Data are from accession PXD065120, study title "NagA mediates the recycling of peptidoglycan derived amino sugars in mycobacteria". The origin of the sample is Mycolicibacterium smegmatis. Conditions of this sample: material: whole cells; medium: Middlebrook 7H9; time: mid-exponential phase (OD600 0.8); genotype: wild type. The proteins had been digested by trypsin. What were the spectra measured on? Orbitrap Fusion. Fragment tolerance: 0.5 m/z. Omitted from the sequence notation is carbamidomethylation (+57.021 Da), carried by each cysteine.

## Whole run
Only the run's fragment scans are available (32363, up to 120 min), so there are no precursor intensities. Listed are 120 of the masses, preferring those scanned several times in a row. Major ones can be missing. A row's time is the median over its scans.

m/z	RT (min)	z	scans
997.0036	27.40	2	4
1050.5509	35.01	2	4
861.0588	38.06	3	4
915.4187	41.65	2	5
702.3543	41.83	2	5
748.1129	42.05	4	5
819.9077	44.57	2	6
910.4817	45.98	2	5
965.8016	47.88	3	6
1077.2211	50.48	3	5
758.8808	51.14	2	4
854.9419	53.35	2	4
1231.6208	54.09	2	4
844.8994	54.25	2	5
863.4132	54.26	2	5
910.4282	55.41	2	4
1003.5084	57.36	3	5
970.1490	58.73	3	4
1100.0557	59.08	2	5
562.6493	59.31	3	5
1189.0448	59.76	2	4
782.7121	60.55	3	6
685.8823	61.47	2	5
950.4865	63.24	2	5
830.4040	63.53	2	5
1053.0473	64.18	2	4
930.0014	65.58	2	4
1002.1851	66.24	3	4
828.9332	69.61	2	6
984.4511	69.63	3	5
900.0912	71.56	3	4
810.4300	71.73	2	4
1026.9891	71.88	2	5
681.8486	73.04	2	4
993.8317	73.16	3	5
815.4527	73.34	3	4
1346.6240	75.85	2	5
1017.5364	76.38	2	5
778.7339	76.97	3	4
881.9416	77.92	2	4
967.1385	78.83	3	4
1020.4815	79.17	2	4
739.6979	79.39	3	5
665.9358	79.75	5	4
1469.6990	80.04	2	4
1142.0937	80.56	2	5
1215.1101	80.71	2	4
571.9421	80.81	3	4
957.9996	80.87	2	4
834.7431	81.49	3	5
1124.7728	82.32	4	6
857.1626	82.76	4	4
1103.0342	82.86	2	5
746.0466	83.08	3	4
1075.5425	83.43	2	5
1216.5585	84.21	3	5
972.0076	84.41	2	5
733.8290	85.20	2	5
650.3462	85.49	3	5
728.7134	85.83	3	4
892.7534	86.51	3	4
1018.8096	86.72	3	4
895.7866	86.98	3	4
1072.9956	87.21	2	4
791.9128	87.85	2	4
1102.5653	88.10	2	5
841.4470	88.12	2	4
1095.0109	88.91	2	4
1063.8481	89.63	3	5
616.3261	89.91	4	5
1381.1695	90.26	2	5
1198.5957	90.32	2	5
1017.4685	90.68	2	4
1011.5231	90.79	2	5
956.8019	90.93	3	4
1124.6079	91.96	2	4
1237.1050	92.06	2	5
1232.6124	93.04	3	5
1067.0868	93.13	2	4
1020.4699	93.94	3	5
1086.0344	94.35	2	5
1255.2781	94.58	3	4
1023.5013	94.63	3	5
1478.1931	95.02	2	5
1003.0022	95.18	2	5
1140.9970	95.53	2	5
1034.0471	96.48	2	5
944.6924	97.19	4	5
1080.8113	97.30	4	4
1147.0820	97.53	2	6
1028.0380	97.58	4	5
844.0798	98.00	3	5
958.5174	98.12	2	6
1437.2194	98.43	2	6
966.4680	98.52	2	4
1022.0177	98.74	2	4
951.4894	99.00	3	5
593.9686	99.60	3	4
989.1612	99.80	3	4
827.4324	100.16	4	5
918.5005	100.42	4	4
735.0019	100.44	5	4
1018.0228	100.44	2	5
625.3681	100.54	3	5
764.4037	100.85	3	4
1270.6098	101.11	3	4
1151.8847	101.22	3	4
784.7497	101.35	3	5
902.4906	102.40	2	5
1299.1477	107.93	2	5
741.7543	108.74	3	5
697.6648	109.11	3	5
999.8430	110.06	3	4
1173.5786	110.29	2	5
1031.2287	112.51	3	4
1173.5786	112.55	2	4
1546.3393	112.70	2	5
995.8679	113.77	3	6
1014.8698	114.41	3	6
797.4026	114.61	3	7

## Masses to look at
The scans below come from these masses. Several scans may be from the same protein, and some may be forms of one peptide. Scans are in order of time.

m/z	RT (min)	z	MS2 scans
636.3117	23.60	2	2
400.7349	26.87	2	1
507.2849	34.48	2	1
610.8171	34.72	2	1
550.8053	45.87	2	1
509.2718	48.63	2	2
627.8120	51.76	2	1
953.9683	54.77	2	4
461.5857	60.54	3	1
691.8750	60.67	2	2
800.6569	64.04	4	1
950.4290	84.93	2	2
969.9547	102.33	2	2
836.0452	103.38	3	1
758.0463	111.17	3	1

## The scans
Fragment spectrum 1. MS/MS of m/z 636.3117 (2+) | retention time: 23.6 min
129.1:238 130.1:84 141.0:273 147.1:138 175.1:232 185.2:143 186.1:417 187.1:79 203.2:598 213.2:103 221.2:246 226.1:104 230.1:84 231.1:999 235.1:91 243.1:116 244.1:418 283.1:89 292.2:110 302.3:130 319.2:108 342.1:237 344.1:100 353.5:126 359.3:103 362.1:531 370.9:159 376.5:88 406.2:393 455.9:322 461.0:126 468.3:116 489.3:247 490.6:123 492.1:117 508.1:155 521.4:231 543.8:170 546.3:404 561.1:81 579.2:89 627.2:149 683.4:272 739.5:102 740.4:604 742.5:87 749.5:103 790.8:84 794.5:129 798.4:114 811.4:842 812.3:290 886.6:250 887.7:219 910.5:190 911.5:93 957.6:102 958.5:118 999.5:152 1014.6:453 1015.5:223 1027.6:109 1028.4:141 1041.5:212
Fragment matches: 175.1 (y1); 319.2 (y3); 489.3 (y5); 546.3 (y6); 683.4 (y7); 740.4 (y8); 370.9 (y8²⁺); 811.4 (y9); 406.2 (y9²⁺); 910.5 (y10); 455.9 (y10²⁺); 1041.5 (y11); 231.1 (b2); 362.1 (b3); 213.2 (b2-H2O); 344.1 (b3-H2O); 203.2 (a2); 627.2 (prec-H2O²⁺); 812.3 (y9 M+1); 911.5 (y10 M+1)
Proposed sequence: TEMVAGHGGLSGR (prob. 0.99)

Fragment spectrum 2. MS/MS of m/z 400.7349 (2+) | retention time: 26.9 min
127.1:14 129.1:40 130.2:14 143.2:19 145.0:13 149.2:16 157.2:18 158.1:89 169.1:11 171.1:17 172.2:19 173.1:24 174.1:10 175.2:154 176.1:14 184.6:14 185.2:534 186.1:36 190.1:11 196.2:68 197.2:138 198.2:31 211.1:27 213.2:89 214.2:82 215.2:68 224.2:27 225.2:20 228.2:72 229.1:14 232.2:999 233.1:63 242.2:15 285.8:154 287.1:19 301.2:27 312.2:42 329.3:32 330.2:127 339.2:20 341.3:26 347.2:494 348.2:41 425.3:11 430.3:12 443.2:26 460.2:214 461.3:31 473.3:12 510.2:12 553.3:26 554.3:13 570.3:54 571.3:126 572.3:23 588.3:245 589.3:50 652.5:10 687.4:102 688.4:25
Fragment matches: 175.2 (y1); 232.2 (y2); 347.2 (y3); 460.2 (y4); 687.4 (y6); 341.3 (b3); 158.1 (y1-NH3); 329.3 (y3-H2O); 330.2 (y3-NH3); 443.2 (y4-NH3); 461.3 (y4 M+1); 688.4 (y6 M+1)
Proposed sequence: LINLDGR (prob. 0.80); or LNILDGR (prob. 0.10)

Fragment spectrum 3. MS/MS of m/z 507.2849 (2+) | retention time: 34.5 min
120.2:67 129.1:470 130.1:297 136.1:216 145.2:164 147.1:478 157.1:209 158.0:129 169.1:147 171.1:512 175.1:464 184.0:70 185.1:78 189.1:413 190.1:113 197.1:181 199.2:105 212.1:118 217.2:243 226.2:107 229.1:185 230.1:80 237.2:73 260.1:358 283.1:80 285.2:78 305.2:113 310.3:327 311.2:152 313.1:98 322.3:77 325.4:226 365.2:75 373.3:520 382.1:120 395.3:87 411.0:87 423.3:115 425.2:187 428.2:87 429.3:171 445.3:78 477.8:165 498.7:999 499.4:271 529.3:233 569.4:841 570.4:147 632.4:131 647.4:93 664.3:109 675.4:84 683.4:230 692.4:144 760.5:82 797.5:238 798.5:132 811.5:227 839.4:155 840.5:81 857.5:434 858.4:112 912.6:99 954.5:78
Fragment matches: 147.1 (y1); 260.1 (y2); 373.3 (y3); 569.4 (y5); 285.2 (y5²⁺); 683.4 (y6); 797.5 (y7); 912.6 (y8); 217.2 (b2); 445.3 (b4); 129.1 (y1-H2O); 199.2 (b2-H2O); 313.1 (b3-H2O); 428.2 (b4-NH3); 189.1 (a2); 498.7 (prec-H2O²⁺); 570.4 (y5 M+1); 798.5 (y7 M+1)
Proposed sequence: TDNNPVLLK (prob. 0.99)

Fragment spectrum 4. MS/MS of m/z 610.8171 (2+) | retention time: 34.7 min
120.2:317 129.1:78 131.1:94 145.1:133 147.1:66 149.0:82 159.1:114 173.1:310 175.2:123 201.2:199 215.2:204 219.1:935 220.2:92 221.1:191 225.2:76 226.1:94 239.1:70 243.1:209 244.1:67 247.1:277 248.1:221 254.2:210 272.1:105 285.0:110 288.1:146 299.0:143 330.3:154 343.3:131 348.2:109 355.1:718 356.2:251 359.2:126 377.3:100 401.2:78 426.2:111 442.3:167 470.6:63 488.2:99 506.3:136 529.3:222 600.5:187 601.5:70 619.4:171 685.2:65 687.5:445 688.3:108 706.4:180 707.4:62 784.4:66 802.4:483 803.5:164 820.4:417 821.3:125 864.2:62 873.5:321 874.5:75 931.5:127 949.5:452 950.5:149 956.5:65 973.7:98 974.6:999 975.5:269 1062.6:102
Fragment matches: 175.2 (y1); 272.1 (y2); 343.3 (y3); 442.3 (y4); 529.3 (y5); 600.5 (y6); 687.5 (y7); 802.4 (y8); 873.5 (y9); 974.6 (y10); 247.1 (b2); 348.2 (b3); 949.5 (b10); 254.2 (y2-H2O); 784.4 (y8-H2O); 956.5 (y10-H2O); 330.3 (b3-H2O); 401.2 (b4-H2O); 931.5 (b10-H2O); 219.1 (a2); 506.3 (a5); 601.5 (y6 M+1); 688.3 (y7 M+1); 803.5 (y8 M+1); 874.5 (y9 M+1); 950.5 (b10 M+1); 975.5 (y10 M+1)
Proposed sequence: FVTADSASVAPR (prob. 0.99)

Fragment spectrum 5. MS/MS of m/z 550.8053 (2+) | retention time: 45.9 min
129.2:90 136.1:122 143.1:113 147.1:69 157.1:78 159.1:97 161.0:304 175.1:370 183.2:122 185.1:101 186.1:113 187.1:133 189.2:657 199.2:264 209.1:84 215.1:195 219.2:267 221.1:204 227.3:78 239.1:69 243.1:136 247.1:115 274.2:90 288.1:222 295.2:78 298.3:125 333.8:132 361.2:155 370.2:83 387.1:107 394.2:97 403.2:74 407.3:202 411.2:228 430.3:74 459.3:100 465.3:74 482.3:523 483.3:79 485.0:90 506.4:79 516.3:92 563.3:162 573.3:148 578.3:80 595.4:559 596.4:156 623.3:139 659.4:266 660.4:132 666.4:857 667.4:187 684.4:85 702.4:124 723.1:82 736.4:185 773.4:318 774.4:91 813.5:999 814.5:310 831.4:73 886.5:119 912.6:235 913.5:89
Fragment matches: 175.1 (y1); 274.2 (y2); 411.2 (y3); 482.3 (y4); 595.4 (y5); 298.3 (y5²⁺); 666.4 (y6); 333.8 (y6²⁺); 813.5 (y7); 912.6 (y8); 189.2 (b2); 288.1 (b3); 506.4 (b5); 157.1 (y1-H2O); 465.3 (y4-NH3); 161.0 (a2); 407.3 (y7²⁺ or a4); 483.3 (y4 M+1); 596.4 (y5 M+1); 667.4 (y6 M+1); 814.5 (y7 M+1); 913.5 (y8 M+1)
Proposed sequence: GMVFAIAHVR (prob. 0.99)

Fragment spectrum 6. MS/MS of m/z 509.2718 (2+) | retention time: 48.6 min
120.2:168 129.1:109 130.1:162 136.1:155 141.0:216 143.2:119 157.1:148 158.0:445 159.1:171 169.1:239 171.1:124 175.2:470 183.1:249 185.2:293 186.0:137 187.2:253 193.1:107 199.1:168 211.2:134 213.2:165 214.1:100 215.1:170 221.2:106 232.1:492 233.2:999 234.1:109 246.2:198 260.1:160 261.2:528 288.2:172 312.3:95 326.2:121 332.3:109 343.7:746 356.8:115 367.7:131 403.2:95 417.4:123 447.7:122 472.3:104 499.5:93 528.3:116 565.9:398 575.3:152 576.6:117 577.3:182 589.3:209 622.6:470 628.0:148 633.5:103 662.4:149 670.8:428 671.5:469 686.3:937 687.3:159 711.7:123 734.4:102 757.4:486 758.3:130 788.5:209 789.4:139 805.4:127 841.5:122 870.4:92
Fragment matches: 175.2 (y1); 288.2 (y2); 417.4 (y3); 589.3 (y5); 686.3 (y6); 343.7 (y6²⁺); 757.4 (y7); 870.4 (y8); 261.2 (b2); 332.3 (b3); 157.1 (y1-H2O); 233.2 (a2); 687.3 (y6 M+1); 758.3 (y7 M+1)
Proposed sequence: FLAPGDELR (prob. 0.99)

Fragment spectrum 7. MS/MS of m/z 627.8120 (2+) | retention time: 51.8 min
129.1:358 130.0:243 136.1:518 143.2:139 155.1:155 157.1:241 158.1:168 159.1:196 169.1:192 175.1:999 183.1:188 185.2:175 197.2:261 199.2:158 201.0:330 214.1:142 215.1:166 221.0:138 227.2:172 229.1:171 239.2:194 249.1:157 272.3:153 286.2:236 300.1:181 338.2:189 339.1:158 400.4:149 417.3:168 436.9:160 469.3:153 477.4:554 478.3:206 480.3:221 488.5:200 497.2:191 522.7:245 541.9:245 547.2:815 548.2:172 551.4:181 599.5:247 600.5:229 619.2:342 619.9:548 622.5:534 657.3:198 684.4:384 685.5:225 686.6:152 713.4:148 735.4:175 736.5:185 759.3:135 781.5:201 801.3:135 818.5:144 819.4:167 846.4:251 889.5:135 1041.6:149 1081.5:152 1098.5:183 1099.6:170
Fragment matches: 175.1 (y1); 1041.6 (y7); 1098.5 (y8); 214.1 (b2); 497.2 (b4); 846.4 (b6); 157.1 (y1-H2O); 229.1 (y2-NH3); 1081.5 (y8-NH3); 197.2 (b2-NH3); 480.3 (b4-NH3); 129.1 (a1); 619.2 (prec-H2O²⁺); 136.1 (Imm-Y); 159.1 (Imm-W)
Proposed sequence: RGPWWYYAR (prob. 0.99)

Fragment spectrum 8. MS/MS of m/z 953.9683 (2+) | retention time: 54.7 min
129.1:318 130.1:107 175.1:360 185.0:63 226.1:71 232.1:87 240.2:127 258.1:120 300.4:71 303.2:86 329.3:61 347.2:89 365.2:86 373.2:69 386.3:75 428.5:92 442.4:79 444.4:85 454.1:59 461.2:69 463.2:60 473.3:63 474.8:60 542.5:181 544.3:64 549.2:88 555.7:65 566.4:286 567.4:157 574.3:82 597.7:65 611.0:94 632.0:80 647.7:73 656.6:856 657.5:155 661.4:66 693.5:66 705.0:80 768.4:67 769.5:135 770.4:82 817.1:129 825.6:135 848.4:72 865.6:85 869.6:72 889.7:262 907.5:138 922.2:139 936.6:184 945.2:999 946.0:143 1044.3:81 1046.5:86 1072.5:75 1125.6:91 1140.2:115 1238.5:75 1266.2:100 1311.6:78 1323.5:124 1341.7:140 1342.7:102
Fragment matches: 175.1 (y1); 566.4 (y4); 907.5 (y7); 825.6 (y14²⁺); 889.7 (y15²⁺); 258.1 (b2); 567.4 (b5); 1341.7 (b12); 386.3 (y3-NH3); 1046.5 (y8-NH3); 240.2 (b2-H2O); 945.2 (prec-H2O²⁺); 1342.7 (b12 M+1)
Proposed sequence: EQPVLGGYRPEDYVER (prob. 0.99)

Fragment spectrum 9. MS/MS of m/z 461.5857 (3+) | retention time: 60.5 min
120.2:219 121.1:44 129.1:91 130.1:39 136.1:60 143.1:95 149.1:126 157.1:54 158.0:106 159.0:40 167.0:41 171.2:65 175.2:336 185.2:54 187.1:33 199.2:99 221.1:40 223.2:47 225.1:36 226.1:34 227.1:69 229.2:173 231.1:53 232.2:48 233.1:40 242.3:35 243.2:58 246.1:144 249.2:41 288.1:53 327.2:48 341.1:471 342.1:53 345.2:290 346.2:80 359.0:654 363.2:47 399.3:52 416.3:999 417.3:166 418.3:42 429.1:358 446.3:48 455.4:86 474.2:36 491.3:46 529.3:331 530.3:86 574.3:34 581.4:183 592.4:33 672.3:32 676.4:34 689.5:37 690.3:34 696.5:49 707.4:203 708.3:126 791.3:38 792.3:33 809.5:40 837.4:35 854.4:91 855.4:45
Fragment matches: 175.2 (y1); 246.1 (y2); 345.2 (y3); 416.3 (y4); 529.3 (y5); 676.4 (y6); 243.2 (b2); 491.3 (b4); 592.4 (b5); 707.4 (b6); 854.4 (b7); 158.0 (y1-NH3); 229.2 (y2-NH3); 474.2 (b4-NH3); 574.3 (b5-H2O); 837.4 (b7-NH3); 120.2 (Imm-F); 417.3 (y4 M+1); 530.3 (y5 M+1); 855.4 (b7 M+1)
Proposed sequence: KNTFTDFIAVAR (prob. 0.99)

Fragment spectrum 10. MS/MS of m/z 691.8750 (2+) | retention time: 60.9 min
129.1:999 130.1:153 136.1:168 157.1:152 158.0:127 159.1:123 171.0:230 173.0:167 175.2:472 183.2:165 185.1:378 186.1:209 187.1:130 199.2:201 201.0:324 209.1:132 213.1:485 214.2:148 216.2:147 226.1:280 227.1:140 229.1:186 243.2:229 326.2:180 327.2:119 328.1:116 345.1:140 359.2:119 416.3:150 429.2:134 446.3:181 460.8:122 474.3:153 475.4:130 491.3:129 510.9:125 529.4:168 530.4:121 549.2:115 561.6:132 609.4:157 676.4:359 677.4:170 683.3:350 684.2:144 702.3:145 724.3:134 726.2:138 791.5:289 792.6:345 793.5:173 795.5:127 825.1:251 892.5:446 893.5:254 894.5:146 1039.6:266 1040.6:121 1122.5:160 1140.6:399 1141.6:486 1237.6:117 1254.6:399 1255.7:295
Same neutral mass as scan 9, at another charge and at about the same time. Shared peaks include scan 9's b2, b4, y1, y3, y4, y5 and y6.
Fragment matches: 175.2 (y1); 345.1 (y3); 416.3 (y4); 529.4 (y5); 676.4 (y6); 791.5 (y7); 892.5 (y8); 1039.6 (y9); 1140.6 (y10); 1254.6 (y11); 243.2 (b2); 491.3 (b4); 157.1 (y1-H2O); 229.1 (y2-NH3); 1237.6 (y11-NH3); 226.1 (b2-NH3); 326.2 (b3-H2O); 474.3 (b4-NH3); 683.3 (prec-H2O²⁺); 677.4 (y6 M+1); 893.5 (y8 M+1); 1040.6 (y9 M+1); 1255.7 (y11 M+1)
Proposed sequence: KNTFTDFIAVAR (prob. 0.99)

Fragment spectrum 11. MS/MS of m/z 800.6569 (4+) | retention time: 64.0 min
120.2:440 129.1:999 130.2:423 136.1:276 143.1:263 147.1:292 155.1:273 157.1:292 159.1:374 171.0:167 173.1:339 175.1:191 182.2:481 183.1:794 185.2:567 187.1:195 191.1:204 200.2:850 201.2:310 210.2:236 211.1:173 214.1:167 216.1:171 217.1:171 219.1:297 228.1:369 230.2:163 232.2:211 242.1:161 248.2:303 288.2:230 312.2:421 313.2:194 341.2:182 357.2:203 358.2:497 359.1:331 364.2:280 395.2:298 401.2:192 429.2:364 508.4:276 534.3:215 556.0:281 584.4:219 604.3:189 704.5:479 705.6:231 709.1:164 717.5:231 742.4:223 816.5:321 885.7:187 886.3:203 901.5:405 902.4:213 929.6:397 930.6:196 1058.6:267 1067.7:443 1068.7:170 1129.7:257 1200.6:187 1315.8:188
Fragment matches: 147.1 (y1); 248.2 (y2); 395.2 (y3); 508.4 (y4); 704.5 (y6); 1067.7 (y9); 534.3 (y9²⁺); 885.7 (y16²⁺); 228.1 (b2); 129.1 (y1-H2O); 210.2 (b2-H2O); 357.2 (b3-H2O); 584.4 (b6-H2O); 200.2 (a2); 358.2 (b3-NH3 or b7²⁺); 120.2 (Imm-F); 136.1 (Imm-Y); 705.6 (y6 M+1); 1068.7 (y9 M+1)
Proposed sequence: QVFAVGLNYDDHATESGLSKPEHPVIFTK (prob. 0.90)

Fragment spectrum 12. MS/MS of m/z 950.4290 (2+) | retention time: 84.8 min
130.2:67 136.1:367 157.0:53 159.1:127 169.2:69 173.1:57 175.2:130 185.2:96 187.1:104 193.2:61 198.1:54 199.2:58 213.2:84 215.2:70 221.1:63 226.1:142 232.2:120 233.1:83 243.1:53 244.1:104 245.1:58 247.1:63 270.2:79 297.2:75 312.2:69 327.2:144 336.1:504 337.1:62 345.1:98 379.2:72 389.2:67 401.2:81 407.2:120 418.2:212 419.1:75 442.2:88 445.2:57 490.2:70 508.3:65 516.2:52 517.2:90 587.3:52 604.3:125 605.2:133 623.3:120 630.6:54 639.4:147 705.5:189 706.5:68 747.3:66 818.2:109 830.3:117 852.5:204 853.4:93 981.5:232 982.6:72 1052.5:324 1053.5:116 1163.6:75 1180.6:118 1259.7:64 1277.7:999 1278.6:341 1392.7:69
Fragment matches: 175.2 (y1); 232.2 (y2); 418.2 (y3); 517.2 (y4); 604.3 (y5); 705.5 (y6); 852.5 (y7); 981.5 (y8); 1052.5 (y9); 1180.6 (y10); 1277.7 (y11); 639.4 (y11²⁺); 1392.7 (y12); 747.3 (y13²⁺); 221.1 (b2); 336.1 (b3); 407.2 (b4); 508.3 (b5); 623.3 (b6); 215.2 (y2-NH3); 401.2 (y3-NH3); 587.3 (y5-NH3); 1163.6 (y10-NH3); 1259.7 (y11-H2O); 389.2 (b4-H2O); 490.2 (b5-H2O); 605.2 (b6-H2O); 830.3 (b8-H2O); 193.2 (a2); 379.2 (a4); 159.1 (Imm-W); 419.1 (y3 M+1); 706.5 (y6 M+1); 853.4 (y7 M+1); 982.6 (y8 M+1); 1053.5 (y9 M+1); 1278.6 (y11 M+1)
Proposed sequence: YGDATDPQAEFTSVWGR (prob. 0.99)

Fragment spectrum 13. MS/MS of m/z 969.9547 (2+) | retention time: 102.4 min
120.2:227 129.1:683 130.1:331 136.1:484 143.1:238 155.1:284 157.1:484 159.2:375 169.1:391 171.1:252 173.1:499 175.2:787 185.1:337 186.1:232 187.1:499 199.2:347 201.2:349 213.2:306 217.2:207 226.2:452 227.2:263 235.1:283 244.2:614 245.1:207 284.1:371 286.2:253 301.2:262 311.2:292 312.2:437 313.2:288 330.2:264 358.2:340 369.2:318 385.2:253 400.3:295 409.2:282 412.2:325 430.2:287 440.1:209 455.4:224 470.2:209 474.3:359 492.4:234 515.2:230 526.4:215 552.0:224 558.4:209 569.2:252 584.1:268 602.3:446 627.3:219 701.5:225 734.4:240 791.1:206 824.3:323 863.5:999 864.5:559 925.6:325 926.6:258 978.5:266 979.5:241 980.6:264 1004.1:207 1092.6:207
Fragment matches: 175.2 (y1); 474.3 (y3); 863.5 (y6); 978.5 (y7); 824.3 (y13²⁺); 430.2 (b3); 602.3 (b5); 701.5 (b6); 157.1 (y1-H2O); 412.2 (b3-H2O); 584.1 (b5-H2O); 120.2 (Imm-F); 136.1 (Imm-Y); 159.2 (Imm-W); 864.5 (y6 M+1)
Proposed sequence: EYHGDVFIDPYEWLR (prob. 0.99)

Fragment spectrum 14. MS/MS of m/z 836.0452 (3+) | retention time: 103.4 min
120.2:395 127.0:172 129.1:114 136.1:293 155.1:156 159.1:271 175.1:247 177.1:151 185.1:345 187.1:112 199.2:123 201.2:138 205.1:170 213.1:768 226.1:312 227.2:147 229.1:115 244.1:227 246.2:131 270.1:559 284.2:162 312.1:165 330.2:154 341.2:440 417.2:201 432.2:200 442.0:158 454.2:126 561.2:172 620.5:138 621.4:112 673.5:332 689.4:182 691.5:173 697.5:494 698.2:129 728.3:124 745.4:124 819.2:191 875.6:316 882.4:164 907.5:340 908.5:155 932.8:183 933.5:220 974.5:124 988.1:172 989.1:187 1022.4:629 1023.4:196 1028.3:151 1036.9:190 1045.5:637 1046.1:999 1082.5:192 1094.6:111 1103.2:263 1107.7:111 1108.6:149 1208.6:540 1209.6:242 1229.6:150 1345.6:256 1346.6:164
Fragment matches: 175.1 (y1); 246.2 (y2); 432.2 (y3); 561.2 (y4); 689.4 (y5); 907.5 (y7); 454.2 (y7²⁺); 1022.4 (y8); 1208.6 (y9); 1345.6 (y10); 673.5 (y10²⁺); 819.2 (y12²⁺); 875.6 (y13²⁺); 932.8 (y14²⁺); 1045.5 (y16²⁺); 697.5 (y16³⁺); 1103.2 (y17²⁺); 205.1 (b2); 417.2 (b4); 229.1 (y2-NH3); 728.3 (y11-H2O²⁺); 988.1 (y15-H2O²⁺); 187.1 (b2-H2O); 284.2 (b3-H2O); 177.1 (a2); 120.2 (Imm-F); 136.1 (Imm-Y); 159.1 (Imm-W); 908.5 (y7 M+1); 1023.4 (y8 M+1); 1209.6 (y9 M+1); 1346.6 (y10 M+1)
Proposed sequence: FGPDPQDLYQHWDAFQEWAR (prob. 0.99)

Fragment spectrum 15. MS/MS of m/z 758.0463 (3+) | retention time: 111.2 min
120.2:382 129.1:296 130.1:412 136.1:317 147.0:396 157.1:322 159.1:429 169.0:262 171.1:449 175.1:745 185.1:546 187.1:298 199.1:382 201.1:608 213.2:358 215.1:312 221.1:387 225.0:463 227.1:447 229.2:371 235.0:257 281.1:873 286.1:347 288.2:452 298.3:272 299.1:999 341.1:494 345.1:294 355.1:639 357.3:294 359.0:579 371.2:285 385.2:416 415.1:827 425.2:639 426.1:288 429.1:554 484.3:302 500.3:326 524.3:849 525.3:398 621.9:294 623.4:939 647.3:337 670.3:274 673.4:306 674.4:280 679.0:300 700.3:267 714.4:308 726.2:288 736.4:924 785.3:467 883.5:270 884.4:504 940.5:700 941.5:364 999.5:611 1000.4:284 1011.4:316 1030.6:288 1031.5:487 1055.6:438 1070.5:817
Fragment matches: 175.1 (y1); 425.2 (y3); 524.3 (y4); 623.4 (y5); 736.4 (y6); 883.5 (y7); 940.5 (y8); 1055.6 (y9); 714.4 (b6); 785.3 (b7); 884.4 (b8); 999.5 (b9); 500.3 (b9²⁺); 1070.5 (b10); 157.1 (y1-H2O); 120.2 (Imm-F); 136.1 (Imm-Y); 525.3 (y4 M+1); 941.5 (y8 M+1); 1000.4 (b9 M+1)
Proposed sequence: DDVRLDAVDAFDGFLVVSYR (prob. 0.99)

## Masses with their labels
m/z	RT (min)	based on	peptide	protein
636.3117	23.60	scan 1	TEMVAGHGGLSGR	Protease 2 (A0R4H9)
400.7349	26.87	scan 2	LINLDGR (uncertain)	HpcE protein (A0QTY3), if the peptide is right
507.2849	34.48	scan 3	TDNNPVLLK	Protease 2 (A0R4H9)
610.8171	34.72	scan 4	FVTADSASVAPR	HpcE protein (A0QTY3)
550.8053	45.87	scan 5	GMVFAIAHVR	Protease 2 (A0R4H9)
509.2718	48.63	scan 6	FLAPGDELR	HpcE protein (A0QTY3)
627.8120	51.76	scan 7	RGPWWYYAR	Protease 2 (A0R4H9)
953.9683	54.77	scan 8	EQPVLGGYRPEDYVER	Protease 2 (A0R4H9)
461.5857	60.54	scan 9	KNTFTDFIAVAR	Protease 2 (A0R4H9)
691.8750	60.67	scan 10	KNTFTDFIAVAR	Protease 2 (A0R4H9)
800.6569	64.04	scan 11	QVFAVGLNYDDHATESGLSKPEHPVIFTK	HpcE protein (A0QTY3)
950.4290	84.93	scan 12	YGDATDPQAEFTSVWGR	Protease 2 (A0R4H9)
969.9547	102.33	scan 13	EYHGDVFIDPYEWLR	Protease 2 (A0R4H9)
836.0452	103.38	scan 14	FGPDPQDLYQHWDAFQEWAR	HpcE protein (A0QTY3)
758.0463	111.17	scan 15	DDVRLDAVDAFDGFLVVSYR	Protease 2 (A0R4H9)

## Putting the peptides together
- Scans 1, 3, 5, 7, 8, 9, 10, 12, 13 and 15: 9 peptides of Protease 2 (MSMEG_5839, A0R4H9). These scans cover residues 20-34, 85-93, 266-282, 333-352, 426-441, 496-505, 524-535 and 660-681 of its 718 residues.
- Scans 4, 6, 11 and 14: 4 peptides of HpcE protein (MSMEG_2007, A0QTY3). These scans cover residues 29-48, 71-99, 254-262 and 275-286 of its 287 residues. Scan 2 may belong here too.